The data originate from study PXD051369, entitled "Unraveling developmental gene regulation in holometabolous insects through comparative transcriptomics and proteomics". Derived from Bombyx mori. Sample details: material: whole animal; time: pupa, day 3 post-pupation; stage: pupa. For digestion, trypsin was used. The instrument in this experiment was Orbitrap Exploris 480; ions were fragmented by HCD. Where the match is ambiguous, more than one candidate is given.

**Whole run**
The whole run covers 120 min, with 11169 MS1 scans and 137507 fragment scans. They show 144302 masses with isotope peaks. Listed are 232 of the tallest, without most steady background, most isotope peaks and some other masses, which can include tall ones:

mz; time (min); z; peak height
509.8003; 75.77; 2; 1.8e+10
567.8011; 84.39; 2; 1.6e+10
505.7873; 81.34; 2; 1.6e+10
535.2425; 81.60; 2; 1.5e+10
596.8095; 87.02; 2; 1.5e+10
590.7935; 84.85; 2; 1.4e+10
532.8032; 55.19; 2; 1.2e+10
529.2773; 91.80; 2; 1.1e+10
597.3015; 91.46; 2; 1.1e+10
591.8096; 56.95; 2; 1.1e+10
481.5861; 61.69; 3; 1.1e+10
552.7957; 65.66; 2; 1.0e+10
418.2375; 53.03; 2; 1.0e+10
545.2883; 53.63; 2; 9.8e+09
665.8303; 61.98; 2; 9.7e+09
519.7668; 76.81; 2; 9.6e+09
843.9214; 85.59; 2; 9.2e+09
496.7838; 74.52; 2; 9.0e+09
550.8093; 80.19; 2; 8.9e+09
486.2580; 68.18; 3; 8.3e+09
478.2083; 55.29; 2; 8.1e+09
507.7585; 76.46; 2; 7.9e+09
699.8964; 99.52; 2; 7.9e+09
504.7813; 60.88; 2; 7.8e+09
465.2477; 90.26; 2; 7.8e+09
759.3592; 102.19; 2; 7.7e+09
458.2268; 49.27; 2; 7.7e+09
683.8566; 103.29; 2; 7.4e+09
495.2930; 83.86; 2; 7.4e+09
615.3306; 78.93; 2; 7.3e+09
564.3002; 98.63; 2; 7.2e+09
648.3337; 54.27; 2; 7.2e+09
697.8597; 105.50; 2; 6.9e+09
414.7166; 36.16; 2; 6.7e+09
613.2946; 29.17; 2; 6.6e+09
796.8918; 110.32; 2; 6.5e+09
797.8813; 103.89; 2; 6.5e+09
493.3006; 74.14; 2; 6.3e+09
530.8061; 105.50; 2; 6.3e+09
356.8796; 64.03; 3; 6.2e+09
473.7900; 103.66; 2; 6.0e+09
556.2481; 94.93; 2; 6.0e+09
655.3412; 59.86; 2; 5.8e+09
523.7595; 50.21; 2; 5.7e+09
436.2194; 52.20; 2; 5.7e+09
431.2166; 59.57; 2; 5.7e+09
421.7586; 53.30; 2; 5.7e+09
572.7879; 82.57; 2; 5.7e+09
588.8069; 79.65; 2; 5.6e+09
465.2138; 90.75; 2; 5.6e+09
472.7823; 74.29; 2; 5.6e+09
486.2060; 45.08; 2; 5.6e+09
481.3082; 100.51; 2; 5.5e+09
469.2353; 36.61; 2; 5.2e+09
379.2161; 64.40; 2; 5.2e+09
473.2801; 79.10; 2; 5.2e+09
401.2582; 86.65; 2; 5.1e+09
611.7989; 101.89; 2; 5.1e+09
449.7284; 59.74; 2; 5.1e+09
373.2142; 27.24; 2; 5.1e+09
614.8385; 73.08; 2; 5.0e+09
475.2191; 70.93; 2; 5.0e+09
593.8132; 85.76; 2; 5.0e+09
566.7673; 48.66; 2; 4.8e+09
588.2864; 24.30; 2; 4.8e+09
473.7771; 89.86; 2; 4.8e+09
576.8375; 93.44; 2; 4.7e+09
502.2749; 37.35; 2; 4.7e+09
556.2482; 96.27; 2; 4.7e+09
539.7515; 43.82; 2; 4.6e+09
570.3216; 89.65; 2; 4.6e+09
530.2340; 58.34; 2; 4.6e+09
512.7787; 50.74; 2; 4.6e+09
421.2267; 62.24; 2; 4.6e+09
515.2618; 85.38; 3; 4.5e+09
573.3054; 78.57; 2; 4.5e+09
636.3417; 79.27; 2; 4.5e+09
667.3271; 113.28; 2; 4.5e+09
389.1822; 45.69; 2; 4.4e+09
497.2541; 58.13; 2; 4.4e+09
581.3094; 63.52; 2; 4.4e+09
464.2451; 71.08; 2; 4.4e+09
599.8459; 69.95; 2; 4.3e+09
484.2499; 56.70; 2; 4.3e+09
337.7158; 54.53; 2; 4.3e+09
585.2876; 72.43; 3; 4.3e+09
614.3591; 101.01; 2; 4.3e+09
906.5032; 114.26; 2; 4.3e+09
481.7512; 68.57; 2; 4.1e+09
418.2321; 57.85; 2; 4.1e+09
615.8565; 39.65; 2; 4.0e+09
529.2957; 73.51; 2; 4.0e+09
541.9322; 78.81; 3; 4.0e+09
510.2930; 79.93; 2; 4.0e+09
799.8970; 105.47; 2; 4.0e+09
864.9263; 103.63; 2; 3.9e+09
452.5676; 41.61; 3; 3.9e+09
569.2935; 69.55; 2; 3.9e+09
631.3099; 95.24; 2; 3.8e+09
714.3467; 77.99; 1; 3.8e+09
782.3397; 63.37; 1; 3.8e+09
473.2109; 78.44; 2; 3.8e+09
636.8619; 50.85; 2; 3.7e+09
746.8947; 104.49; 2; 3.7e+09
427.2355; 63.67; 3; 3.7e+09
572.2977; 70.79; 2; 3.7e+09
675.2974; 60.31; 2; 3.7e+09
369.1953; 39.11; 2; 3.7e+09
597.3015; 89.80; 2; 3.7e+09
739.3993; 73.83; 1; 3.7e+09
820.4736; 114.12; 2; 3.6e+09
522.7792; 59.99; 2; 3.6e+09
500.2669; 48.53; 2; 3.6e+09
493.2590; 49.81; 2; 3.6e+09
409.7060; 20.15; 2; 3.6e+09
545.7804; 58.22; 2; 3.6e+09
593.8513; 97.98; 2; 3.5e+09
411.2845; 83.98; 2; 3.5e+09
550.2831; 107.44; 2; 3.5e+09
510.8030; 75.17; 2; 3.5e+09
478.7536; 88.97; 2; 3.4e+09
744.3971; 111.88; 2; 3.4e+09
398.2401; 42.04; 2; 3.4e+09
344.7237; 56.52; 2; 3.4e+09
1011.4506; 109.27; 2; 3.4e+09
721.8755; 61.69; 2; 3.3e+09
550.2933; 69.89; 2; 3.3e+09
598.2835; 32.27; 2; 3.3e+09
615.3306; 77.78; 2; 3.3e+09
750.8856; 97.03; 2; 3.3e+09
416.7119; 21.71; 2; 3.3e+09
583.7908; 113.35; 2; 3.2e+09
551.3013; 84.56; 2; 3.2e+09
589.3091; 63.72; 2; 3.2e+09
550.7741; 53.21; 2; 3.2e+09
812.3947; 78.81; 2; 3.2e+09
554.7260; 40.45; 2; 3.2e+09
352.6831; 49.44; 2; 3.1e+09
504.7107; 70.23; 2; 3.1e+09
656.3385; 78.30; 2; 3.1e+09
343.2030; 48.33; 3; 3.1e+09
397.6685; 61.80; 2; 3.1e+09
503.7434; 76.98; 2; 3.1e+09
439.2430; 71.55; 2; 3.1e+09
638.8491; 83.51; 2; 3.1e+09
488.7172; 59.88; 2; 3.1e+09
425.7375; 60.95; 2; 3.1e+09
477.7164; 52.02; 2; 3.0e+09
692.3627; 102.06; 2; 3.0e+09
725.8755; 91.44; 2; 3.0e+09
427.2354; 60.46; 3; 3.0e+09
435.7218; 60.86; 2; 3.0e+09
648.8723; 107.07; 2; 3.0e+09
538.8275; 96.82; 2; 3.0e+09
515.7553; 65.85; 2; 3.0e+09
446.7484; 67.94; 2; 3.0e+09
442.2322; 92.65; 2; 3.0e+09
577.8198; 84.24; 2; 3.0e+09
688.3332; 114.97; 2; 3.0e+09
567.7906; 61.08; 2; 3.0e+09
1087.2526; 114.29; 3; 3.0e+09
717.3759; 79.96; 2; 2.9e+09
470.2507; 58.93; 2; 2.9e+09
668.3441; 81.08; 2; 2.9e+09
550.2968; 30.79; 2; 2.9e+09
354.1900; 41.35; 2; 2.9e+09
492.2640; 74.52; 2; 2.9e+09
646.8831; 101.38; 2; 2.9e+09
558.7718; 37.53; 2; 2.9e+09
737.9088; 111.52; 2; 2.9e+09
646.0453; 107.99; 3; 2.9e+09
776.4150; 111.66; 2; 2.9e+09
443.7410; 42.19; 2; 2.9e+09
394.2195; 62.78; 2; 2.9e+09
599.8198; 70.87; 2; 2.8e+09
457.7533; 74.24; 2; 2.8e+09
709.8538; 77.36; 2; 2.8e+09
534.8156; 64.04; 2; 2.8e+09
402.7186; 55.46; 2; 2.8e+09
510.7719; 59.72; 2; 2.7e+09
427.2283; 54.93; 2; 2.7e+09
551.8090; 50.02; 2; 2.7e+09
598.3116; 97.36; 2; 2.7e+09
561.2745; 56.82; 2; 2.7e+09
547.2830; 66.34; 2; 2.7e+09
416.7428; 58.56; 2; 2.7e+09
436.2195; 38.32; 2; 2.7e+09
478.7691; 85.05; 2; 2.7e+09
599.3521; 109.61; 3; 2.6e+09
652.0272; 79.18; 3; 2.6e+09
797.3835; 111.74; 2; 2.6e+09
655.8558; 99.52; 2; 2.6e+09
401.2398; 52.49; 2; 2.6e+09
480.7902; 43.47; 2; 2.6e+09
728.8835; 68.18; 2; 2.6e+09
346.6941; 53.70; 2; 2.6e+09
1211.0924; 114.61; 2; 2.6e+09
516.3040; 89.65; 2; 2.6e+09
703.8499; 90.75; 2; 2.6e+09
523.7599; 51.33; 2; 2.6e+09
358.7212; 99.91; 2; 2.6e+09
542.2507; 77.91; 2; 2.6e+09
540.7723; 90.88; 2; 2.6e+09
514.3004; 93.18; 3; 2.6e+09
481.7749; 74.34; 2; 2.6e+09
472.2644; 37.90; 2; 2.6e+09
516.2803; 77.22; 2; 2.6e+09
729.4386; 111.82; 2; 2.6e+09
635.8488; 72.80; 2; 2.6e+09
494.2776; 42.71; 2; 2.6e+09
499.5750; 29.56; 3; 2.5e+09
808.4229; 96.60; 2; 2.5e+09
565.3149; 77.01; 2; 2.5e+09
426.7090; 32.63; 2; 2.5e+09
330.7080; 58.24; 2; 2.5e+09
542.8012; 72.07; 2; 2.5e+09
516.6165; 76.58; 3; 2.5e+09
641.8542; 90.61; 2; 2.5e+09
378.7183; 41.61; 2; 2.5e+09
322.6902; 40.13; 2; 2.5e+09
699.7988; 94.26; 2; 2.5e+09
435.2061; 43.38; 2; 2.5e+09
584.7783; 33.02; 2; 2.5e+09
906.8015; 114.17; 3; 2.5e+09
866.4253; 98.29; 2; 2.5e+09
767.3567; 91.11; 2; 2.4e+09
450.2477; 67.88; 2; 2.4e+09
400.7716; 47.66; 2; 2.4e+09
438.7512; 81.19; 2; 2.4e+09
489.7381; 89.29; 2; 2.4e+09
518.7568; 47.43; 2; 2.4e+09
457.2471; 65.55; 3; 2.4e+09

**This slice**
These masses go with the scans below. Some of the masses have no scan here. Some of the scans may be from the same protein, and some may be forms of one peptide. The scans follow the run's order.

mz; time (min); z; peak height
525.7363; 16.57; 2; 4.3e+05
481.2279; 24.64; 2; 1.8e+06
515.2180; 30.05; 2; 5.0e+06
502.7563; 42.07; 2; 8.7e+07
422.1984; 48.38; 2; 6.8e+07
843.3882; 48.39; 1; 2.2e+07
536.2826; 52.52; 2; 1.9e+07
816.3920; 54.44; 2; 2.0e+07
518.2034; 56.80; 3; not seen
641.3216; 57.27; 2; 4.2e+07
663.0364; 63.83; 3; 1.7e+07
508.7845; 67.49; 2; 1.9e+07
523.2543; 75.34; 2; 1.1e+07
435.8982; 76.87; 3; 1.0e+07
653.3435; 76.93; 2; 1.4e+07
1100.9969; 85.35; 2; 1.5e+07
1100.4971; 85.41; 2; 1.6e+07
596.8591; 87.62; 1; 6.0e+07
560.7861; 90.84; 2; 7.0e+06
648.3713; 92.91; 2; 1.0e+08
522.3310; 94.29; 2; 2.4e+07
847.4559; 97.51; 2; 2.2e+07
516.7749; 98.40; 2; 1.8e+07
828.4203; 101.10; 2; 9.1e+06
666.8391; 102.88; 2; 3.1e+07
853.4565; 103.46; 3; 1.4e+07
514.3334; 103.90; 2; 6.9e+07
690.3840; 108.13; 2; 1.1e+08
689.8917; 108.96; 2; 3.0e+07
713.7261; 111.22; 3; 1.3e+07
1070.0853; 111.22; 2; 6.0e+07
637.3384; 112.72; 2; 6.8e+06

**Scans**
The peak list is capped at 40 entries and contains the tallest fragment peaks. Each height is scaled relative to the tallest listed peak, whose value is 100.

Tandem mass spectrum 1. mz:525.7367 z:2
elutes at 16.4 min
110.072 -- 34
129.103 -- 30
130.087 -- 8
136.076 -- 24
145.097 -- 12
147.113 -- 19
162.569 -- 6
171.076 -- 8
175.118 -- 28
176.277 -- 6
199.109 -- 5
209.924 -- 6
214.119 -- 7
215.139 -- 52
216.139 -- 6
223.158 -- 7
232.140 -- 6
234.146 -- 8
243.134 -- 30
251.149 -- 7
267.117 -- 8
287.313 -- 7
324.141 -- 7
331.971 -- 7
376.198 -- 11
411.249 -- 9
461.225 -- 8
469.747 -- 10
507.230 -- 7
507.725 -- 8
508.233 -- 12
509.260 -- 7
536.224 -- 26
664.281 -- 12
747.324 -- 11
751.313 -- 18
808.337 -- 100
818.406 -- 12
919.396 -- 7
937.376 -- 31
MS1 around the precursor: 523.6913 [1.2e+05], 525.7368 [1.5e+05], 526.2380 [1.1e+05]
Top candidate: LEGSQC[Carbamidomethyl]SNR (confidence 99%)
Marked peaks: 808.337 [y7], 215.139 [a2], 937.376 [y8], 243.134 [b2], 175.118 [y1], 536.224 [y4], 751.313 [y6], 664.281 [y5]

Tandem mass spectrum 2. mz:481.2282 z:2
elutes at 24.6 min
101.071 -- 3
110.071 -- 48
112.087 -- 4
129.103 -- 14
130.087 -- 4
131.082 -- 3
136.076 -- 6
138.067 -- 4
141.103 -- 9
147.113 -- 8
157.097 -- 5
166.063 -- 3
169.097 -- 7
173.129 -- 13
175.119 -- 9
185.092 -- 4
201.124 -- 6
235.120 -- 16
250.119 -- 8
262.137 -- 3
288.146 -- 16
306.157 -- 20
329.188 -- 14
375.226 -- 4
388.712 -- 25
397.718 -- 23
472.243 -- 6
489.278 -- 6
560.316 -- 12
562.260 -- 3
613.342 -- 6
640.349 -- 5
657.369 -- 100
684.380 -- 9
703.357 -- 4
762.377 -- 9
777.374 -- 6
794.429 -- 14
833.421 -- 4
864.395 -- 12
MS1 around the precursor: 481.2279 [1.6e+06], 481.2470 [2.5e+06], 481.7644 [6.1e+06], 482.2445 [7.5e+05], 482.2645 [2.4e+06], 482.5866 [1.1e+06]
Top candidate: PSSDAELDK (confidence 80%)
Marked peaks: 129.103 [y1-H2O], 864.395 [y8], 147.113 [y1], 777.374 [y7], 157.097 [a2], 130.087 [y1-NH3], 185.092 [b2], 375.226 [y3], 262.137 [y2]

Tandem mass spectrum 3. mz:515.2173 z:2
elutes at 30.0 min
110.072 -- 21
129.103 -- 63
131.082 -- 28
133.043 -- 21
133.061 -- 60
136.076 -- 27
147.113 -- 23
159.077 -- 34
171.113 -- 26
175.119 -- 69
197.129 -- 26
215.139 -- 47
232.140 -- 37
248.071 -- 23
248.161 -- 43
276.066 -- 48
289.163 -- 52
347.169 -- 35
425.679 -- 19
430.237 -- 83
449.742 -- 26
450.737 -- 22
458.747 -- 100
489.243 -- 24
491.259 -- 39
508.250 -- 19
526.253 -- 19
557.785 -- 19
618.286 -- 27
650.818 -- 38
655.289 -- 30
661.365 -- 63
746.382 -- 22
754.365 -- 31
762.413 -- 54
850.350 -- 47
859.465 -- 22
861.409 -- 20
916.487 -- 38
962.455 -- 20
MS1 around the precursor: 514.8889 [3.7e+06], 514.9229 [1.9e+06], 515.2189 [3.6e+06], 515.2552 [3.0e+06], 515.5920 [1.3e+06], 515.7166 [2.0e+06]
Top candidate: DC[Carbamidomethyl]VEYDTK (confidence 90%)
Marked peaks: 129.103 [y1-H2O], 276.066 [b2], 248.161 [y2], 754.365 [y6], 655.289 [y5], 136.076 [Imm-Y], 248.071 [a2], 147.113 [y1], 133.043 [Imm-C(cam)], 526.253 [y4]
Apparently also in the isolation window: ASC[Carbamidomethyl]DFTDKEANER/3 at m/z 514.89, with 159.077 [b2], 175.119 [y1], 489.243 [y4], 618.286 [y5], 746.382 [y6], 861.409 [y7], 962.455 [y8]

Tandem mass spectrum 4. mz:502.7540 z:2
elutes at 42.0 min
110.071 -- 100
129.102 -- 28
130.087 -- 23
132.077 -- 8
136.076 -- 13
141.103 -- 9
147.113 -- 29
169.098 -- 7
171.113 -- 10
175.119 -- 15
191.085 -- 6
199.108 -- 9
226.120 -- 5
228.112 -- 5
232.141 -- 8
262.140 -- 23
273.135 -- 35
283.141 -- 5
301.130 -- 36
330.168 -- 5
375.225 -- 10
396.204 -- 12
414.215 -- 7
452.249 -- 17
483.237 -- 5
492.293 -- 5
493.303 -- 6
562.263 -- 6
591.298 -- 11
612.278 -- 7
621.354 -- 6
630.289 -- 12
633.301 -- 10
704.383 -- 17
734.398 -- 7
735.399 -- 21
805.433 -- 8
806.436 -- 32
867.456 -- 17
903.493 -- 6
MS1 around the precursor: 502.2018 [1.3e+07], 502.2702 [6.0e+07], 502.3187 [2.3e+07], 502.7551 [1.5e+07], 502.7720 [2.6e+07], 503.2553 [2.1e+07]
Top candidate: HYLSELDK (confidence 90%)
Marked peaks: 110.071 [Imm-H], 301.130 [b2], 273.135 [a2], 147.113 [y1], 129.102 [y1-H2O], 130.087 [y1-NH3], 262.140 [y2], 704.383 [y6], 136.076 [Imm-Y], 396.204 [b3-H2O], 630.289 [b5], 591.298 [y5], 375.225 [y3], 612.278 [b5-H2O], 414.215 [b3], 330.168 [internal LSE], 483.237 [b4-H2O]

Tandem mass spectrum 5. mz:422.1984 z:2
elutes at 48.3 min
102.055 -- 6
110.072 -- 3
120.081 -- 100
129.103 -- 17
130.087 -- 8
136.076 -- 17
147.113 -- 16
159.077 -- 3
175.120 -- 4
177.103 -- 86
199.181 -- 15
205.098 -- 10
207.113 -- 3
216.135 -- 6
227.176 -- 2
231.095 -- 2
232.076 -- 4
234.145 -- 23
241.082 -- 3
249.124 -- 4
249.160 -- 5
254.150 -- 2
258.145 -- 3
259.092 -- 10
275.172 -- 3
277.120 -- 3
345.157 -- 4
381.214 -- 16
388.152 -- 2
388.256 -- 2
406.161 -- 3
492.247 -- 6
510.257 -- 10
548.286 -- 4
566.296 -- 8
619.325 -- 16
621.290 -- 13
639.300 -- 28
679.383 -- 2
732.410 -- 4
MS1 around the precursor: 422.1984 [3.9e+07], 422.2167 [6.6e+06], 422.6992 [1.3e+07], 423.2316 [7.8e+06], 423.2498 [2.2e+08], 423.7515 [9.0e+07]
Top candidate: GFEEFSK (confidence 99%)
Marked peaks: 120.081 [Imm-F], 177.103 [a2], 639.300 [y5], 234.145 [y2], 129.103 [y1-H2O], 381.214 [y3], 147.113 [y1], 621.290 [y5-H2O], 205.098 [b2], 259.092 [internal EE], 510.257 [y4], 130.087 [y1-NH3], 216.135 [y2-H2O], 102.055 [Imm-E], 492.247 [y4-H2O], 249.124 [internal FE-CO], 241.082 [internal EE-H2O], 277.120 [internal FE], 406.161 [internal FEE], 388.152 [internal FEE-H2O]

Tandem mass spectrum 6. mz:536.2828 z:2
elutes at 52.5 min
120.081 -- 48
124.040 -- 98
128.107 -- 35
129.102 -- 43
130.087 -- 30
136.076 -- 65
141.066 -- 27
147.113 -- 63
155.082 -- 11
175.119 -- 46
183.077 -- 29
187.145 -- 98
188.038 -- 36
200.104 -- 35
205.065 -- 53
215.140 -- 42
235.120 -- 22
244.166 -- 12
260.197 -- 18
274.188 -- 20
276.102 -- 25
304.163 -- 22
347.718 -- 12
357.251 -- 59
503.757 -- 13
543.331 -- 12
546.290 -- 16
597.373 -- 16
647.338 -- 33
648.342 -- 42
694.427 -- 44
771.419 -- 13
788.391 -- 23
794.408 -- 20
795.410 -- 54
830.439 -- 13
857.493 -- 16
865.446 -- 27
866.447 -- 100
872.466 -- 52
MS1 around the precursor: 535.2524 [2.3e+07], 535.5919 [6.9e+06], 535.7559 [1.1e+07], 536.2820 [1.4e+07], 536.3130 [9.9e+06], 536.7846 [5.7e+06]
Top candidate: AQTNNWPIK (confidence 99%)
Marked peaks: 147.113 [y1], 357.251 [y3], 872.466 [y7], 129.102 [y1-H2O], 200.104 [b2], 130.087 [y1-NH3], 183.077 [b2-NH3], 260.197 [y2], 771.419 [y6], 543.331 [y4]
Apparently also in the isolation window: GM[Oxidation]AFTIEER/2 at m/z 535.25, with 175.119 [y1], 205.065 [b2], 276.102 [b3], 304.163 [y2], 546.290 [y4], 647.338 [y5], 794.408 [y6], 865.446 [y7]

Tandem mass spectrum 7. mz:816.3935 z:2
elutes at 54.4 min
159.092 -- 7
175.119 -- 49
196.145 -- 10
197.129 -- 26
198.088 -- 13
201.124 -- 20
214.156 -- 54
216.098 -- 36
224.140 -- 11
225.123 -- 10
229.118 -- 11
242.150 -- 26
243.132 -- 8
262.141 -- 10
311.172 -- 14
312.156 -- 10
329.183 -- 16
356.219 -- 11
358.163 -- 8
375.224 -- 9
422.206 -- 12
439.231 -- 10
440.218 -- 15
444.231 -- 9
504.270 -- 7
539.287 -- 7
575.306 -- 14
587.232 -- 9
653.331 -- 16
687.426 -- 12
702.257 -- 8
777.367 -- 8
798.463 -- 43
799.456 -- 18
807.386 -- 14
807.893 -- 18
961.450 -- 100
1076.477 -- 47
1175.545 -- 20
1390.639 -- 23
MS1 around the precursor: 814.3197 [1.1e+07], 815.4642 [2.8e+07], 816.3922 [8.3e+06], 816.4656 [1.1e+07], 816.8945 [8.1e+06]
Top candidate: QLSQVDPSSDAELDK (confidence 99%)
Marked peaks: 961.450 [y9], 214.156 [a2], 1076.477 [y10], 216.098 [internal SQ], 242.150 [b2], 1390.639 [y13], 1175.545 [y11], 201.124 [internal LS], 807.893 [p-H2O(2+) iso1], 329.183 [b3], 653.331 [b6-H2O], 440.218 [b4-NH3], 807.386 [p-H2O(2+)], 575.306 [y5], 311.172 [b3-H2O], 198.088 [internal SQ-H2O], 229.118 [internal LD], 224.140 [b2-H2O], 312.156 [b3-NH3], 439.231 [b4-H2O], 262.141 [y2], 225.123 [b2-NH3], 375.224 [y3], 587.232 [internal PSSDAE], 777.367 [y7], 358.163 [internal ELD], 539.287 [b5-NH3], 504.270 [y4]

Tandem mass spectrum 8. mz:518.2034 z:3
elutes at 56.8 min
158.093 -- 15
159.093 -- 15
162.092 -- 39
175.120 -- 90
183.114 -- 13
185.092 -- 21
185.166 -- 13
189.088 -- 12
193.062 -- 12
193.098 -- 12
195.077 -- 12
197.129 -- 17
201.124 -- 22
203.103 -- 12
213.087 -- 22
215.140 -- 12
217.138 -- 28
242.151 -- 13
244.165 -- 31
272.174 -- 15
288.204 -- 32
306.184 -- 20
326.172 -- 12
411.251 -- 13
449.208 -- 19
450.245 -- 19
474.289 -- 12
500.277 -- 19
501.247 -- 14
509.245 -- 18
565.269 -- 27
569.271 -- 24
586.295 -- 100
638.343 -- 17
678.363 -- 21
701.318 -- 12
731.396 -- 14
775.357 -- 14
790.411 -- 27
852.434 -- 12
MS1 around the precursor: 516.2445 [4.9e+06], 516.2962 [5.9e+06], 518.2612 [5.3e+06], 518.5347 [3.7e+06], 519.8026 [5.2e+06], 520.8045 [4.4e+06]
Top candidate: unassigned

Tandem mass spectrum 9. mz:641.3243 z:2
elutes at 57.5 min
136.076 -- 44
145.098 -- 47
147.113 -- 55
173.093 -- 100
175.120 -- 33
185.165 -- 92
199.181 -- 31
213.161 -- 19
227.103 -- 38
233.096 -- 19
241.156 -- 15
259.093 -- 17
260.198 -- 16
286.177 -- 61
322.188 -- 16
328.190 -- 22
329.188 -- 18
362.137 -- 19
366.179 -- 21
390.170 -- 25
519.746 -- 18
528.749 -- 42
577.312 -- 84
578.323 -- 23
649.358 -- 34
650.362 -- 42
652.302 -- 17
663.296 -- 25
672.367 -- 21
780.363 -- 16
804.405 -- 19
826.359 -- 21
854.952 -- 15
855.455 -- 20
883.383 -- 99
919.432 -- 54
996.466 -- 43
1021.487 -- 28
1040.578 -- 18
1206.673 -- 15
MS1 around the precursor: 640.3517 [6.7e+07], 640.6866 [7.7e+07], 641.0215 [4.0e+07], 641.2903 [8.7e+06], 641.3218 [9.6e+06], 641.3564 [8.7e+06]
Top candidate: TALLGYSDDQAK (confidence 90%)
Marked peaks: 173.093 [b2], 883.383 [y8], 286.177 [b3], 147.113 [y1], 145.098 [a2], 136.076 [Imm-Y], 996.466 [y9], 663.296 [y6], 826.359 [y7]

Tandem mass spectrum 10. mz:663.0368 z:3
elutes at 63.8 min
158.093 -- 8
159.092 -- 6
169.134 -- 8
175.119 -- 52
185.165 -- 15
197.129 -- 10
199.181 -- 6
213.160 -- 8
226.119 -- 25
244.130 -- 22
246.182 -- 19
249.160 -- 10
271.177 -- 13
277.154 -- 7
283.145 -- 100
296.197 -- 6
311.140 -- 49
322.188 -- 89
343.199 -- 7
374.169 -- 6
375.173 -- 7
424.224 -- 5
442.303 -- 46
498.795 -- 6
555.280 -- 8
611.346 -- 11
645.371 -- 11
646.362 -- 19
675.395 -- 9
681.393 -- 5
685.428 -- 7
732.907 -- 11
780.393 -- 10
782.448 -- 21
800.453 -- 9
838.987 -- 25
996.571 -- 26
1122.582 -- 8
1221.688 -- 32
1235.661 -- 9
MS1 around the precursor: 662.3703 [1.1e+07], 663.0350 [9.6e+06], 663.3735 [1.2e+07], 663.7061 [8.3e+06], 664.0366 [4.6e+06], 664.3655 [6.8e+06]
Top candidate: FYIVDKPQPVDKDPVVK (confidence 99%)
Marked peaks: 283.145 [a2], 311.140 [b2], 442.303 [y4], 1221.688 [y11], 996.571 [y9], 226.119 [internal PQ], 838.987 [y15(2+)], 244.130 [internal DK], 782.448 [y14(2+)], 246.182 [y2], 185.165 [internal IV-CO], 732.907 [y13(2+)], 611.346 [y11(2+)], 197.129 [internal PV], 249.160 [internal YI-CO], 675.395 [y12(2+)], 800.453 [y7], 555.280 [internal PVDKD], 213.160 [internal IV], 169.134 [internal PV-CO], 685.428 [y6], 277.154 [internal YI], 343.199 [internal VDK], 296.197 [internal PVV], 498.795 [y9(2+)], 424.224 [b3]

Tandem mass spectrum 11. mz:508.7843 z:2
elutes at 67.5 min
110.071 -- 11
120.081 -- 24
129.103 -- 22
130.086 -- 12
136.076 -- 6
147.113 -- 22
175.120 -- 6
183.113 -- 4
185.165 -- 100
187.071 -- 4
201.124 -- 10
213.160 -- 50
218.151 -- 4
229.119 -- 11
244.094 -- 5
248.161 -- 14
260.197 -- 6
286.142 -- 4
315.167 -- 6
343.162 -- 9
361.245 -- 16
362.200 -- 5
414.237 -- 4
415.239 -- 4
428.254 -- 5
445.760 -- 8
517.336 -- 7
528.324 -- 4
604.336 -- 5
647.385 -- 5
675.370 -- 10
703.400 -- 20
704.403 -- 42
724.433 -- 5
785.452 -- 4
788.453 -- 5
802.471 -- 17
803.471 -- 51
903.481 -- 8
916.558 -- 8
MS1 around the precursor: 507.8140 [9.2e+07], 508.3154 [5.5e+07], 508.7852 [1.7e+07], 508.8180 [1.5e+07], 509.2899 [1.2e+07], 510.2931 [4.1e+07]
Top candidate: IDIAELSQK (confidence 99%)
Marked peaks: 129.103 [y1-H2O], 147.113 [y1], 130.086 [y1-NH3], 229.119 [b2], 675.370 [y6], 201.124 [a2], 903.481 [y8], 788.453 [y7], 362.200 [y3], 604.336 [y5]

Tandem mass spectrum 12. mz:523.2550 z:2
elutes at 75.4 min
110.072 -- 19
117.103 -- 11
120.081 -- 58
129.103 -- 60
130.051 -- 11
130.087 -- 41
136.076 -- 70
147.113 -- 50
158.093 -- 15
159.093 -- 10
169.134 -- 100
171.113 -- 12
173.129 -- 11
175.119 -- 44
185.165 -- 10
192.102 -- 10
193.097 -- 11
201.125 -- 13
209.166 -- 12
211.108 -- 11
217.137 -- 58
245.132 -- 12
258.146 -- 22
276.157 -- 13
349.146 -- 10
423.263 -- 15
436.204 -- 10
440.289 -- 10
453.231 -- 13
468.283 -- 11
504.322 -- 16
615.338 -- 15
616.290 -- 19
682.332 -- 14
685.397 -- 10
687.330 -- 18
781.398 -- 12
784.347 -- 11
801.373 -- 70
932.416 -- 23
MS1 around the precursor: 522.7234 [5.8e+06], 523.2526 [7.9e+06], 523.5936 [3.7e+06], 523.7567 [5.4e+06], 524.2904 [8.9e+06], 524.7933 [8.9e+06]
Top candidate: LMNAYFMR (confidence 90%)
Marked peaks: 801.373 [y6], 136.076 [Imm-Y], 120.081 [Imm-F], 217.137 [a2], 175.119 [y1], 932.416 [y7], 616.290 [y4], 687.330 [y5], 158.093 [y1-NH3], 453.231 [y3], 245.132 [b2], 784.347 [y6-NH3], 436.204 [y3-NH3]

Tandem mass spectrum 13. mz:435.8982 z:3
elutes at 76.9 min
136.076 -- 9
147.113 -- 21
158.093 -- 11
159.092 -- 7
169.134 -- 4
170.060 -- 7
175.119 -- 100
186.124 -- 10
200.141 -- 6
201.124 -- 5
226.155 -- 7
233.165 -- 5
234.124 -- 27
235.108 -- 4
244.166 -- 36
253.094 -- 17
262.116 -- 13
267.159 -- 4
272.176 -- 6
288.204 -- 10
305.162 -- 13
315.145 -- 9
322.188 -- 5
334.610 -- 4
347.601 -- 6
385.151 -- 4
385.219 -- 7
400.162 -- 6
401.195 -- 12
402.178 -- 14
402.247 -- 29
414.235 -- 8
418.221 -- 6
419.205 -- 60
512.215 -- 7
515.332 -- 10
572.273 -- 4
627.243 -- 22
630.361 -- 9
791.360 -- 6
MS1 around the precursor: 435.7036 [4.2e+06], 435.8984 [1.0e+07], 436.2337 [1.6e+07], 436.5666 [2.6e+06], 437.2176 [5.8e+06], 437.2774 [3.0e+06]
Top candidate: GKIDFDDLNLR (confidence 99%)
Marked peaks: 175.119 [y1], 402.247 [y3], 158.093 [y1-NH3], 186.124 [b2], 515.332 [y4], 288.204 [y2], 630.361 [y5], 414.235 [b4], 385.219 [y3-NH3], 791.360 [b7]

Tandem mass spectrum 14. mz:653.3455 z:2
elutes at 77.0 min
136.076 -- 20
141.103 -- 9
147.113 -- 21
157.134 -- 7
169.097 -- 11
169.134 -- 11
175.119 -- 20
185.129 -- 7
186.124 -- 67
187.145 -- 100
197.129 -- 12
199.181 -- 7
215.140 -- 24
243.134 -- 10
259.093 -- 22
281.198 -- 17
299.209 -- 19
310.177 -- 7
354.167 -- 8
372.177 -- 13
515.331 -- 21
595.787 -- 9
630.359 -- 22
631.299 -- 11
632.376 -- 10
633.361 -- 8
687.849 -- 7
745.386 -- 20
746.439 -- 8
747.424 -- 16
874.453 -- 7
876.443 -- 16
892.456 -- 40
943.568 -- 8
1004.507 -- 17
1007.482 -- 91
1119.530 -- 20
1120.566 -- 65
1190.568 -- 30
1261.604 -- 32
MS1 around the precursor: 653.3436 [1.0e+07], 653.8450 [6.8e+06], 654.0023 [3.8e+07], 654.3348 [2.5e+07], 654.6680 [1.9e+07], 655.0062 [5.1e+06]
Same neutral mass as scan 13, at another charge and at about the same time. Shared peaks include scan 13's b2, y1, y4 and y5.
Top candidate: GKIDFDDLNLR (confidence 99%)
Marked peaks: 1007.482 [y8], 186.124 [b2], 1120.566 [y9], 892.456 [y7], 630.359 [y5], 515.331 [y4], 745.386 [y6], 175.119 [y1], 299.209 [b3], 281.198 [b3-H2O], 169.097 [b2-NH3]
Apparently also in the isolation window: TIEEILAADQEDESLRK/3 at m/z 654.00, with 147.113 [y1], 215.140 [b2], 632.376 [y5], 876.443 [y7], 1004.507 [y8], 1119.530 [y9], 1190.568 [y10], 1261.604 [y11]

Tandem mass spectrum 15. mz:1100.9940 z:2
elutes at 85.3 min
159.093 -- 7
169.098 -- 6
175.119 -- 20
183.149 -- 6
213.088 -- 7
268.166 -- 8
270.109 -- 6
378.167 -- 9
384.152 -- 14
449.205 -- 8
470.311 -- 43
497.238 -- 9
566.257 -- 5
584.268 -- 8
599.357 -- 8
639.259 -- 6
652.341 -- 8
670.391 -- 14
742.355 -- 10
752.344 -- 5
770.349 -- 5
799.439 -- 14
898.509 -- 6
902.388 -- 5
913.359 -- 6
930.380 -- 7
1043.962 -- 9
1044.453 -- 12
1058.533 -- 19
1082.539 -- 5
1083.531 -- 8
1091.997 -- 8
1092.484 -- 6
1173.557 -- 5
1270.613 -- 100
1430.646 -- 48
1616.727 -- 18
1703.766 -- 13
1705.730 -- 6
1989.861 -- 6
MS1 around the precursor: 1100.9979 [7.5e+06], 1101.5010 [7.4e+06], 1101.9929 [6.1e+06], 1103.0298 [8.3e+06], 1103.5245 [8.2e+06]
Top candidate: LPDGNSWC[Carbamidomethyl]PDC[Carbamidomethyl]VEAEPVVR isolated at M+1 (confidence 99%)
Marked peaks: 1270.613 [y11], 1430.646 [y12], 470.311 [y4], 175.119 [y1], 1058.533 [y9], 1616.727 [y13], 799.439 [y7], 384.152 [internal PDGN], 670.391 [y6], 1703.766 [y14], 742.355 [a7], 497.238 [b5], 1043.962 [y18(2+)], 599.357 [y5], 584.268 [b6], 1091.997 [p-NH3(2+)], 930.380 [b8], 213.088 [internal PD], 159.093 [Imm-W], 183.149 [a2], 270.109 [internal PDG], 1989.861 [y17], 898.509 [y8], 913.359 [b8-NH3], 752.344 [b7-H2O], 1173.557 [y10], 770.349 [b7], 902.388 [a8], 566.257 [b6-H2O]

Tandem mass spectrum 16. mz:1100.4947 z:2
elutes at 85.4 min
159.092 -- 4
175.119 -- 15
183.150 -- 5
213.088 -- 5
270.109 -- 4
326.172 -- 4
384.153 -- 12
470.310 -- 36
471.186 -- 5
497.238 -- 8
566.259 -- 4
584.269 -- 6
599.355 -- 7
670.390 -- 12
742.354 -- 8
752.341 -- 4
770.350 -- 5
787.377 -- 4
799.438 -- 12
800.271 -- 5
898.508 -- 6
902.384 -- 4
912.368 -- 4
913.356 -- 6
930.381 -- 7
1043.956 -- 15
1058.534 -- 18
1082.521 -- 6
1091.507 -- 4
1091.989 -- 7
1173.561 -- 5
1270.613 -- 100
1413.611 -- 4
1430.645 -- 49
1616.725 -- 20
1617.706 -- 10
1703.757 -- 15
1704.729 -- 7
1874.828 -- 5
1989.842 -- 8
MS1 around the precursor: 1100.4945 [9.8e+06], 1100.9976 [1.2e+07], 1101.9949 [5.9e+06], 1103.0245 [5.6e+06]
Top candidate: LPDGNSWC[Carbamidomethyl]PDC[Carbamidomethyl]VEAEPVVR (confidence 99%)
Marked peaks: 1270.613 [y11], 1430.645 [y12], 470.310 [y4], 1616.725 [y13], 1058.534 [y9], 175.119 [y1], 1043.956 [y18(2+)], 1703.757 [y14], 799.438 [y7], 670.390 [y6], 384.153 [internal PDGN], 742.354 [a7], 497.238 [b5], 1989.842 [y17], 930.381 [b8], 1091.989 [p-NH3(2+)], 599.355 [y5], 584.269 [b6], 898.508 [y8], 913.356 [b8-NH3], 1173.561 [y10], 471.186 [internal PDGNS], 213.088 [internal PD], 1874.828 [y16], 770.350 [b7], 183.150 [a2], 270.109 [internal PDG], 752.341 [b7-H2O], 902.384 [a8], 566.259 [b6-H2O], 912.368 [b8-H2O], 326.172 [b3], 159.092 [Imm-W], 1413.611 [y12-NH3]

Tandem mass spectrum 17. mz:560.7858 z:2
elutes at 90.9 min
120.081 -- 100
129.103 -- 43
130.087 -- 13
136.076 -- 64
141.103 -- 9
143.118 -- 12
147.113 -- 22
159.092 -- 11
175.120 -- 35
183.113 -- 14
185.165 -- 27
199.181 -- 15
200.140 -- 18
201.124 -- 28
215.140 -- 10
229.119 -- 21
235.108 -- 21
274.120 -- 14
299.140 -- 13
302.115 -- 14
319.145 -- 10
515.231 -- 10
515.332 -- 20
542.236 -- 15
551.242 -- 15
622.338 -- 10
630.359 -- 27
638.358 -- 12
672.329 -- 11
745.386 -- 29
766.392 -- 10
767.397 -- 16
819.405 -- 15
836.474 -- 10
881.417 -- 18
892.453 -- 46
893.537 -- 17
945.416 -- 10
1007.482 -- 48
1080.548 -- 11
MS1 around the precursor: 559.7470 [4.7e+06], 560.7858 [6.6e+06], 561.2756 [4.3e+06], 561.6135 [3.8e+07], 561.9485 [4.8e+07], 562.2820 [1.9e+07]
Compared with scan 13, this peptide measures about 185.12 Da lighter. Recurring here: that scan's y1, y4 and y5. Moved by the same mass: that scan's b4 to 229.119 (b2 here).
Top candidate: IDFDDLNLR (confidence 99%)
Marked peaks: 120.081 [Imm-F], 1007.482 [y8], 892.453 [y7], 175.120 [y1], 745.386 [y6], 201.124 [a2], 630.359 [y5], 229.119 [b2], 515.332 [y4]

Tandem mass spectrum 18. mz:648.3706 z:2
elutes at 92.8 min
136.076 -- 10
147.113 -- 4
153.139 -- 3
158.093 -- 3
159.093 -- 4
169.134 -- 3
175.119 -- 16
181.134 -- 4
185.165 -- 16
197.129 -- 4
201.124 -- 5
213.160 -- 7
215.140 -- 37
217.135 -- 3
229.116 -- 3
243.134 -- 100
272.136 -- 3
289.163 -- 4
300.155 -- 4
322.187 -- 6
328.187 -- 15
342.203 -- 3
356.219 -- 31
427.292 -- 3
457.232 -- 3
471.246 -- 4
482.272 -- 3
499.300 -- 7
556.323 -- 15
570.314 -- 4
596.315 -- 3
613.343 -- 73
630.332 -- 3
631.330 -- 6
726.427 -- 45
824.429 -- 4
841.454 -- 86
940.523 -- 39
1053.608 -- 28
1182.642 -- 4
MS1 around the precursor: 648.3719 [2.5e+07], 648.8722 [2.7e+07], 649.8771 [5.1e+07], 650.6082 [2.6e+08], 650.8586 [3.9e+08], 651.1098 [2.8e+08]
Top candidate: LELVDIGGPINR (confidence 99%)
Marked peaks: 243.134 [b2], 841.454 [y8], 613.343 [y6], 726.427 [y7], 940.523 [y9], 215.140 [a2], 356.219 [b3], 1053.608 [y10], 185.165 [internal LV-CO], 175.119 [y1], 556.323 [y5], 328.187 [internal LVD], 213.160 [internal LV], 499.300 [y4], 570.314 [b5], 824.429 [y8-NH3], 1182.642 [y11], 289.163 [y2], 596.315 [y6-NH3], 272.136 [y2-NH3], 342.203 [internal ELV], 158.093 [y1-NH3], 457.232 [internal ELVD], 482.272 [y4-NH3]

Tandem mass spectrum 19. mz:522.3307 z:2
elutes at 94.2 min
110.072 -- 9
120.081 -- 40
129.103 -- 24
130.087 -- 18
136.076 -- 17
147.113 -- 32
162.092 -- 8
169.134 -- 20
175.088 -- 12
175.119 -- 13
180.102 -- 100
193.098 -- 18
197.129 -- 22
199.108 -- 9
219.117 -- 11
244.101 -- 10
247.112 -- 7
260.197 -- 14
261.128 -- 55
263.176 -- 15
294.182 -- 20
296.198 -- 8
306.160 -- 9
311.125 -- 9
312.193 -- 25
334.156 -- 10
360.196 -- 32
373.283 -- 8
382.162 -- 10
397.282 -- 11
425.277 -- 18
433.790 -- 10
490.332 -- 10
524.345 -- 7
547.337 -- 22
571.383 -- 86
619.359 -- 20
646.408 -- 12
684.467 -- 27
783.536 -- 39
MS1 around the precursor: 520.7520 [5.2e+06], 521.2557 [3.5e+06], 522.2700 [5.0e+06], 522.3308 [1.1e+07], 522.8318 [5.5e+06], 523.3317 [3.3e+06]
Top candidate: LM[Oxidation]VIPTLIK (confidence 99%)
Marked peaks: 571.383 [y5], 261.128 [b2], 783.536 [y7], 147.113 [y1], 360.196 [b3], 684.467 [y6], 312.193 [internal IPT], 129.103 [y1-H2O], 197.129 [b2-CH4SO], 294.182 [internal IPT-H2O], 130.087 [y1-NH3], 425.277 [internal IPTL], 260.197 [y2], 490.332 [p-CH4SO(2+)], 373.283 [y3], 296.198 [b3-CH4SO]

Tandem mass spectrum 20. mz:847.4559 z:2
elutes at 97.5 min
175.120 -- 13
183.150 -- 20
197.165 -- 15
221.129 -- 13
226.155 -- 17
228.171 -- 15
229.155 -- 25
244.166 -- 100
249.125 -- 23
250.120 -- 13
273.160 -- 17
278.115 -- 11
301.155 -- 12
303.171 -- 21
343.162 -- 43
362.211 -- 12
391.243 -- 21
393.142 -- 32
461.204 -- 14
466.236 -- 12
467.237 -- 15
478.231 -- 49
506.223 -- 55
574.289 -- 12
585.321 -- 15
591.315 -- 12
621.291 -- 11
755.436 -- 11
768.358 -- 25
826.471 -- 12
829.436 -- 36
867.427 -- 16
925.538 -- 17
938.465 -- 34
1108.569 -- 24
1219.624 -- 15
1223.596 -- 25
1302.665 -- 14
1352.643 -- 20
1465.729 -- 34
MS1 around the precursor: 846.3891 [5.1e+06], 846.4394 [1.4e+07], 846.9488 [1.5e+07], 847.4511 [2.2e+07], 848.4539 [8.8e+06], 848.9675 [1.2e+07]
Top candidate: none found

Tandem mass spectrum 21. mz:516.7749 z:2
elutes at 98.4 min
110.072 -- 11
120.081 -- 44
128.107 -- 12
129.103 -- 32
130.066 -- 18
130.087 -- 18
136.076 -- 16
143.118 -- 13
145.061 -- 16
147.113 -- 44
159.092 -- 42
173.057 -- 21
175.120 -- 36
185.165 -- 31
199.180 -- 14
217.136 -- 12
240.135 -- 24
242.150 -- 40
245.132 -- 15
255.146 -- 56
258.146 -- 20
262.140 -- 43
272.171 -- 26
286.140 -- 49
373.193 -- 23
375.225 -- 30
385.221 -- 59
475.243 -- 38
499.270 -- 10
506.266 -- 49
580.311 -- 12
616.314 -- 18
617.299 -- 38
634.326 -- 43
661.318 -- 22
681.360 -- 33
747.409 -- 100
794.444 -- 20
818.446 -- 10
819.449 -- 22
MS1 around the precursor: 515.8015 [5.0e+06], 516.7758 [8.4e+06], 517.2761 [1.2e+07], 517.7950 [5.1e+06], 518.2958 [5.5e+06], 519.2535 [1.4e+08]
Top candidate: DGLLQMLDK (confidence 99%)
Marked peaks: 747.409 [y6], 286.140 [b3], 506.266 [y4], 147.113 [y1], 262.140 [y2], 634.326 [y5], 242.150 [internal LQ], 617.299 [y5-NH3], 129.103 [y1-H2O], 375.225 [y3], 373.193 [internal LQM], 173.057 [b2], 258.146 [a3], 130.087 [y1-NH3], 616.314 [y5-H2O], 145.061 [a2], 245.132 [internal ML], 217.136 [internal ML-CO]

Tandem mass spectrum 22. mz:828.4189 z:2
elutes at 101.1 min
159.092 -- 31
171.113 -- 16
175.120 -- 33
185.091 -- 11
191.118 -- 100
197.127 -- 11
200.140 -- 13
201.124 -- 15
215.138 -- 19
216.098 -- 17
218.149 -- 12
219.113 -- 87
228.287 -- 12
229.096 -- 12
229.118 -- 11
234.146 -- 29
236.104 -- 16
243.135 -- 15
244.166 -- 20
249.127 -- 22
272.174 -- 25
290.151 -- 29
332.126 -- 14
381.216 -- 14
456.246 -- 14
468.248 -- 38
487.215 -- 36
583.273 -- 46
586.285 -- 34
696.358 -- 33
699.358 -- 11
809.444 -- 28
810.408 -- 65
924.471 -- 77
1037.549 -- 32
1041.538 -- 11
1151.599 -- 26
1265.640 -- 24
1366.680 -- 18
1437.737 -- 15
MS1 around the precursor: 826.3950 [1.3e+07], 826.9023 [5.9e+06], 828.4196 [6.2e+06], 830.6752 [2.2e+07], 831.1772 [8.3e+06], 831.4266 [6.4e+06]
Top candidate: AFATNNIDLIDSFSK (confidence 99%)
Marked peaks: 191.118 [a2], 219.113 [b2], 924.471 [y8], 583.273 [y5], 468.248 [y4], 696.358 [y6], 1037.549 [y9], 290.151 [b3], 234.146 [y2], 809.444 [y7], 1151.599 [y10], 1265.640 [y11], 1366.680 [y12], 216.098 [internal TN], 201.124 [internal ID-CO], 1437.737 [y13], 456.246 [internal NIDL], 381.216 [y3], 229.096 [internal NN], 229.118 [internal ID]

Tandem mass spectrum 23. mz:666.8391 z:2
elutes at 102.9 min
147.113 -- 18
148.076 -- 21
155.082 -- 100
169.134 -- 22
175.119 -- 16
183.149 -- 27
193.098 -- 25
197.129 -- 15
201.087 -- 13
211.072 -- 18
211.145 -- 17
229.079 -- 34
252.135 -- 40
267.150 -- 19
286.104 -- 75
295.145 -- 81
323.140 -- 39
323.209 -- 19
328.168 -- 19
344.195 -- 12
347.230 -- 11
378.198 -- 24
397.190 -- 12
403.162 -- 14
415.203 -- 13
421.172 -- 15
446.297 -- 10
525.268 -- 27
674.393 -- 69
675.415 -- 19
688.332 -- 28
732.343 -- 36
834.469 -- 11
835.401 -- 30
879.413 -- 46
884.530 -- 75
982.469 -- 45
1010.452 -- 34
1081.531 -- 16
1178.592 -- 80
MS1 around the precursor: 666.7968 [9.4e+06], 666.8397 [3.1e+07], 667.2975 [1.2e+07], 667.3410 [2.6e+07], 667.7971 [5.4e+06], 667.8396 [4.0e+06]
Top candidate: GPPVFFYFSGSK (confidence 99%)
Marked peaks: 155.082 [b2], 1178.592 [y10], 982.469 [y8], 252.135 [b3], 835.401 [y7], 688.332 [y6], 525.268 [y5], 378.198 [y4], 147.113 [y1], 1081.531 [y9], 344.195 [internal PVF]

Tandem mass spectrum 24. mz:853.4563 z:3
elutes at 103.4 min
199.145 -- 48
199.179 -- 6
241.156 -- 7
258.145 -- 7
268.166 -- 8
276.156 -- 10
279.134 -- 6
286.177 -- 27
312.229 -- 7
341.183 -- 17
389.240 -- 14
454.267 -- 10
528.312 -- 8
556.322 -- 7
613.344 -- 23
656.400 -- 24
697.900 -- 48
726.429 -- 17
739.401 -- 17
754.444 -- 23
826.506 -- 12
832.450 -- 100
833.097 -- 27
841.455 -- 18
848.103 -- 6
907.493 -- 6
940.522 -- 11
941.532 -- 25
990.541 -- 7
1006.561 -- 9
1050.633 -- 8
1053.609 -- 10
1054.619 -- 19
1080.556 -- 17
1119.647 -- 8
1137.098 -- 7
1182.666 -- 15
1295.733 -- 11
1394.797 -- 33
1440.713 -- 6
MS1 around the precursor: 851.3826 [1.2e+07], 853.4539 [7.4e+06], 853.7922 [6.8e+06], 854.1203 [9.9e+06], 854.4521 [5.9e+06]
Compared with scan 18, this peptide measures about 1262.62 Da heavier. Shared peaks include scan 18's y5, y6, y7, y8, y9 and y10.
Top candidate: TALLGYSDDQAKLELVDIGGPINR (confidence 90%)
Marked peaks: 286.177 [b3], 613.344 [y6], 841.455 [y8], 726.429 [y7], 1080.556 [y20(2+)], 940.522 [y9], 1295.733 [y12], 1053.609 [y10], 268.166 [b3-H2O], 1137.098 [y21(2+)], 556.322 [y5]

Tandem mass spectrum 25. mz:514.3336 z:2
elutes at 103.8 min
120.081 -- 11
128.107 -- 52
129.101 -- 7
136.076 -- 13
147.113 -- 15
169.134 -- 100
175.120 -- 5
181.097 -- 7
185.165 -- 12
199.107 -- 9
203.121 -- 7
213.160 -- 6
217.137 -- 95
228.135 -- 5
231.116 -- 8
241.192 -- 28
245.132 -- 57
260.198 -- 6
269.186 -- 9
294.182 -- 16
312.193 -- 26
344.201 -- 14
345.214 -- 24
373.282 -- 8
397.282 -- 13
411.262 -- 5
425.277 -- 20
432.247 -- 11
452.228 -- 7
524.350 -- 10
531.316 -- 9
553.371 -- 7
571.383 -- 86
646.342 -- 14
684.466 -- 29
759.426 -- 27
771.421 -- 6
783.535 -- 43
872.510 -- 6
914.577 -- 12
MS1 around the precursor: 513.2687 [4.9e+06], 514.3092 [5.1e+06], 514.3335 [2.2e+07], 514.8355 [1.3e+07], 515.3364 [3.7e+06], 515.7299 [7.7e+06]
Against scan 19, the neutral mass is about 15.99 Da lighter. Shared peaks include scan 19's y1, y2, y3, y5, y6 and y7. Shifted by that mass: scan 19's b2 to 245.132, b3 to 344.201.
Top candidate: LMVIPTLIK (confidence 99%)
Marked peaks: 217.137 [a2], 571.383 [y5], 245.132 [b2], 783.535 [y7], 684.466 [y6], 312.193 [internal IPT], 425.277 [internal IPTL], 294.182 [internal IPT-H2O], 147.113 [y1], 344.201 [b3], 914.577 [y8], 185.165 [internal VI-CO], 199.107 [internal PT], 231.116 [internal MV], 373.282 [y3], 129.101 [y1-H2O], 203.121 [internal MV-CO], 553.371 [y5-H2O], 181.097 [internal PT-H2O], 260.198 [y2], 213.160 [internal VI], 411.262 [internal VIPT]

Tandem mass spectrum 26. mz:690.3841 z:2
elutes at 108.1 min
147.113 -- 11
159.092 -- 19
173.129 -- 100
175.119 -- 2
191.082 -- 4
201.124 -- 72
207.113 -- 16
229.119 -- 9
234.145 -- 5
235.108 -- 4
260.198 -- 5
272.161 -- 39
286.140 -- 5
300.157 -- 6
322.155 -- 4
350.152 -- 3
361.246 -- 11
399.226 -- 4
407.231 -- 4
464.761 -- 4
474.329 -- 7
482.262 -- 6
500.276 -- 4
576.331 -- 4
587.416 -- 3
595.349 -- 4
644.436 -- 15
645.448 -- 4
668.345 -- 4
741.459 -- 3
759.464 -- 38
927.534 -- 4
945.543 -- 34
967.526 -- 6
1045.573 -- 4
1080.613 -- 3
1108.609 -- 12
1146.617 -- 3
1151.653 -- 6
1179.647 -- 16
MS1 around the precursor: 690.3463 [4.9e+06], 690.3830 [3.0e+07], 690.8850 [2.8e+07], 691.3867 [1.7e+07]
Top candidate: SIAYWN[Deamidated]GLLTLK (confidence 99%)
Marked peaks: 173.129 [a2], 201.124 [b2], 272.161 [b3], 759.464 [y7], 945.543 [y8], 159.092 [Imm-W], 207.113 [internal AY-CO], 1179.647 [y10], 644.436 [y6], 1108.609 [y9], 361.246 [y3], 147.113 [y1], 474.329 [y4], 286.140 [internal N[Deamidated]GL], 260.198 [y2], 235.108 [internal AY], 399.226 [internal N[Deamidated]GLL], 927.534 [y8-H2O], 322.155 [internal YW-CO], 464.761 [y8-NH3(2+)], 741.459 [y7-H2O], 350.152 [internal YW], 587.416 [y5]

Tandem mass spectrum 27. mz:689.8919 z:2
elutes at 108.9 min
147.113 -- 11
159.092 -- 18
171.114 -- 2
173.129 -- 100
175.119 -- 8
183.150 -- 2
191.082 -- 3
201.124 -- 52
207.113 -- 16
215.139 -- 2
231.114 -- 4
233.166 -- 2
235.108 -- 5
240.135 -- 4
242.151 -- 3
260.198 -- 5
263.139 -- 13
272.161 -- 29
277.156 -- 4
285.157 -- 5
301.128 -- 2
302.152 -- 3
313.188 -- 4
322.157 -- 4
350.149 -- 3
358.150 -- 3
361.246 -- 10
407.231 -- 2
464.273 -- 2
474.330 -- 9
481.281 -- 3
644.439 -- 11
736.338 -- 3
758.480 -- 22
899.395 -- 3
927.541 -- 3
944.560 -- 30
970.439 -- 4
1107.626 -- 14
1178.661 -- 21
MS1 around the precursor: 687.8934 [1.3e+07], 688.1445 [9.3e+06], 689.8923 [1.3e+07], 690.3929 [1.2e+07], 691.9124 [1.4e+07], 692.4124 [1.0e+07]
Compared with scan 26, the neutral mass is about 0.98 Da lighter. Recurring here: that scan's b2, b3, y1, y2, y3, y4 and y6. Moved by the same mass: that scan's y7 to 758.480, y8 to 944.560, y9 to 1107.626, y10 to 1178.661.
Top candidate: SIAYWNGLLTLK (confidence 99%)
Marked peaks: 173.129 [a2], 201.124 [b2], 944.560 [y8], 272.161 [b3], 758.480 [y7], 1178.661 [y10], 159.092 [Imm-W], 207.113 [internal AY-CO], 1107.626 [y9], 644.439 [y6], 147.113 [y1], 361.246 [y3], 474.330 [y4], 260.198 [y2], 285.157 [internal NGL], 235.108 [internal AY], 322.157 [internal YW-CO], 927.541 [y8-NH3], 358.150 [internal WNG], 350.149 [internal YW], 171.114 [internal GL], 464.273 [y8-NH3(2+)], 215.139 [internal LT], 301.128 [internal WN]

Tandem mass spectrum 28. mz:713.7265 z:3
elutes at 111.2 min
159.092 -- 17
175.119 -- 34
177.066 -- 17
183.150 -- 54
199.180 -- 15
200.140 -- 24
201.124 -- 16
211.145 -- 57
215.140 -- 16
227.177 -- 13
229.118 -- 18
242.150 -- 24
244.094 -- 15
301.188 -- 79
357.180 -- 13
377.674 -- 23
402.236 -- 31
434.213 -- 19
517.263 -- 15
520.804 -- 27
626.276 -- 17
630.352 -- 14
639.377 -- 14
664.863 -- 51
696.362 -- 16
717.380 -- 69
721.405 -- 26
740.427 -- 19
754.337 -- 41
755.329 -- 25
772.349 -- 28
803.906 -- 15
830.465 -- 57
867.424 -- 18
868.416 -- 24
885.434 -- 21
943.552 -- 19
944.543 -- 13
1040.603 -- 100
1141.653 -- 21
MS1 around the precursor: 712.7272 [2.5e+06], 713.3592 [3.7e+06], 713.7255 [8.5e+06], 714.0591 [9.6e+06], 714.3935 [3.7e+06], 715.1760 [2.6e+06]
Top candidate: IQDANETILTPLISLDTPGK (confidence 99%)
Marked peaks: 1040.603 [y10], 301.188 [y3], 717.380 [y7], 211.145 [internal PL], 830.465 [y8], 183.150 [internal PL-CO], 754.337 [b7-H2O], 402.236 [y4], 772.349 [b7], 520.804 [y10(2+)], 755.329 [b7-NH3], 242.150 [b2], 868.416 [b8-NH3], 1141.653 [y11], 885.434 [b8], 943.552 [y9], 229.118 [internal LD], 867.424 [b8-H2O], 215.140 [internal TI], 201.124 [internal IS], 517.263 [y5], 199.180 [internal IL-CO], 244.094 [internal QD], 639.377 [internal PLISLD], 630.352 [y6], 227.177 [internal IL], 357.180 [b3]

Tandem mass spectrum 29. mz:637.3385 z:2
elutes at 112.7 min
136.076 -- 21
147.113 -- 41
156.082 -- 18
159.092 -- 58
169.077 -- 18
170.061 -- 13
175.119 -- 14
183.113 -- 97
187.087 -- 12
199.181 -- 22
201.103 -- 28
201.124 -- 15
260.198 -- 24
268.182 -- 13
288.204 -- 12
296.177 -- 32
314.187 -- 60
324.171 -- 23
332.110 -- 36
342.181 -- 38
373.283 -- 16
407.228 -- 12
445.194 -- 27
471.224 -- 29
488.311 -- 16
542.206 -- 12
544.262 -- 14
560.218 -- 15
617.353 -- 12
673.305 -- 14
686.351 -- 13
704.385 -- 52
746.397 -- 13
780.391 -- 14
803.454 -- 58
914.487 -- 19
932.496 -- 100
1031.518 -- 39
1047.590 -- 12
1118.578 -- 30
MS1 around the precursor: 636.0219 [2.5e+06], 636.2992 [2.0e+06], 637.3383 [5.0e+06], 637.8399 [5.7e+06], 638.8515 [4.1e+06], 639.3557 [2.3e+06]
Top candidate: [Acetyl]-LWEVSEDLIK (confidence 75%)
Marked peaks: 932.496 [y8], 314.187 [a2], 159.092 [Imm-W], 803.454 [y7], 704.385 [y6], 147.113 [y1], 342.181 [b2], 332.110 [internal SED], 1118.578 [y9], 471.224 [b3], 445.194 [internal EVSE], 260.198 [y2], 324.171 [b2-H2O], 914.487 [y8-H2O], 373.283 [y3], 488.311 [y4], 617.353 [y5]

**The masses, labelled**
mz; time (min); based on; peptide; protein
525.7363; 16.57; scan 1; LEGSQC[Carbamidomethyl]SNR; Thioredoxin domain-containing protein 17 (A0A8R2R156)
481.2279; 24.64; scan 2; PSSDAELDK (uncertain); cJHBP, if the peptide is right
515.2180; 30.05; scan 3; DC[Carbamidomethyl]VEYDTK; Restnol dehydrogenase (A0A8R1WI85)
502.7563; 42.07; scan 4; HYLSELDK; Thioredoxin domain-containing protein 17 (A0A8R2R156)
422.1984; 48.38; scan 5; GFEEFSK; Thioredoxin domain-containing protein 17 (A0A8R2R156)
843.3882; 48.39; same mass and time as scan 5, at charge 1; GFEEFSK; Thioredoxin domain-containing protein 17 (A0A8R2R156)
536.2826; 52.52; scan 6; AQTNNWPIK; cJHBP
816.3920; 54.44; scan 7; QLSQVDPSSDAELDK; cJHBP
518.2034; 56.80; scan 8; unknown; -
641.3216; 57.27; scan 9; TALLGYSDDQAK; cJHBP
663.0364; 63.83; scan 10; FYIVDKPQPVDKDPVVK; cJHBP
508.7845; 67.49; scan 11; IDIAELSQK; Zonadhesin-like (A0A8R2R4Q9)
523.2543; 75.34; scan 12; LMNAYFMR; Restnol dehydrogenase (A0A8R1WI85)
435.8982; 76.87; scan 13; GKIDFDDLNLR; Restnol dehydrogenase (A0A8R1WI85)
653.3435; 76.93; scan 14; GKIDFDDLNLR; Restnol dehydrogenase (A0A8R1WI85)
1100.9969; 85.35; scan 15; LPDGNSWC[Carbamidomethyl]PDC[Carbamidomethyl]VEAEPVVR isolated at M+1; Thioredoxin domain-containing protein 17 (A0A8R2R156)
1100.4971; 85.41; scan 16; LPDGNSWC[Carbamidomethyl]PDC[Carbamidomethyl]VEAEPVVR; Thioredoxin domain-containing protein 17 (A0A8R2R156)
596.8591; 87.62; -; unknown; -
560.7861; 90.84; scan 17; IDFDDLNLR; Restnol dehydrogenase (A0A8R1WI85)
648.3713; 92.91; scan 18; LELVDIGGPINR; cJHBP
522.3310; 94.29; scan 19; LM[Oxidation]VIPTLIK; Thioredoxin domain-containing protein 17 (A0A8R2R156)
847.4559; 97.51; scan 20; unknown; -
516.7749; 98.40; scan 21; DGLLQMLDK; Zonadhesin-like (A0A8R2R4Q9)
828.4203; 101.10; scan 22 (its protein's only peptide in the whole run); AFATNNIDLIDSFSK; Death domain-containing protein (A0A8R2DQD2) (rests on one peptide)
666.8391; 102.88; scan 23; GPPVFFYFSGSK; Thioredoxin domain-containing protein 17 (A0A8R2R156)
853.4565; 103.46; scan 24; TALLGYSDDQAKLELVDIGGPINR; cJHBP
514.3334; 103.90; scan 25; LMVIPTLIK; Thioredoxin domain-containing protein 17 (A0A8R2R156)
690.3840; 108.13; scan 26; SIAYWN[Deamidated]GLLTLK; cJHBP
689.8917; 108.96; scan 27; SIAYWNGLLTLK; cJHBP
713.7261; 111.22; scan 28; IQDANETILTPLISLDTPGK; cJHBP
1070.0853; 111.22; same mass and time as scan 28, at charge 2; IQDANETILTPLISLDTPGK; cJHBP
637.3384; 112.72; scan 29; [Acetyl]-LWEVSEDLIK (uncertain); Restnol dehydrogenase (A0A8R1WI85), if the peptide is right

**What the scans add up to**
- Scans 1, 4, 5, 15, 16, 19, 23 and 25: 6 peptides of Thioredoxin domain-containing protein 17 (101742990, A0A8R2R156). These scans cover residues 39-45, 54-92, 122-130 and 137-145 of its 156 residues.
- Scans 3, 12, 13, 14 and 17: 4 peptides of Restnol dehydrogenase (A0A8R1WI85). These scans cover residues 186-196, 219-226 and 301-308 of its 333 residues. Scan 29 may belong here too.
- Scans 6, 7, 9, 10, 18, 24, 26, 27 and 28: 8 peptides of Cytosolic juvenile hormone binding protein 36 kDa subunit (cJHBP, Q9U557). These scans cover residues 100-108, 124-140, 151-162, 170-193, 216-235 and 261-275 of its 284 residues. Scan 2 may belong here too.
- Scans 11 and 21: 2 peptides of Zonadhesin-like (A0A8R2R4Q9). These scans cover residues 3833-3841 and 3873-3881 of its 3973 residues.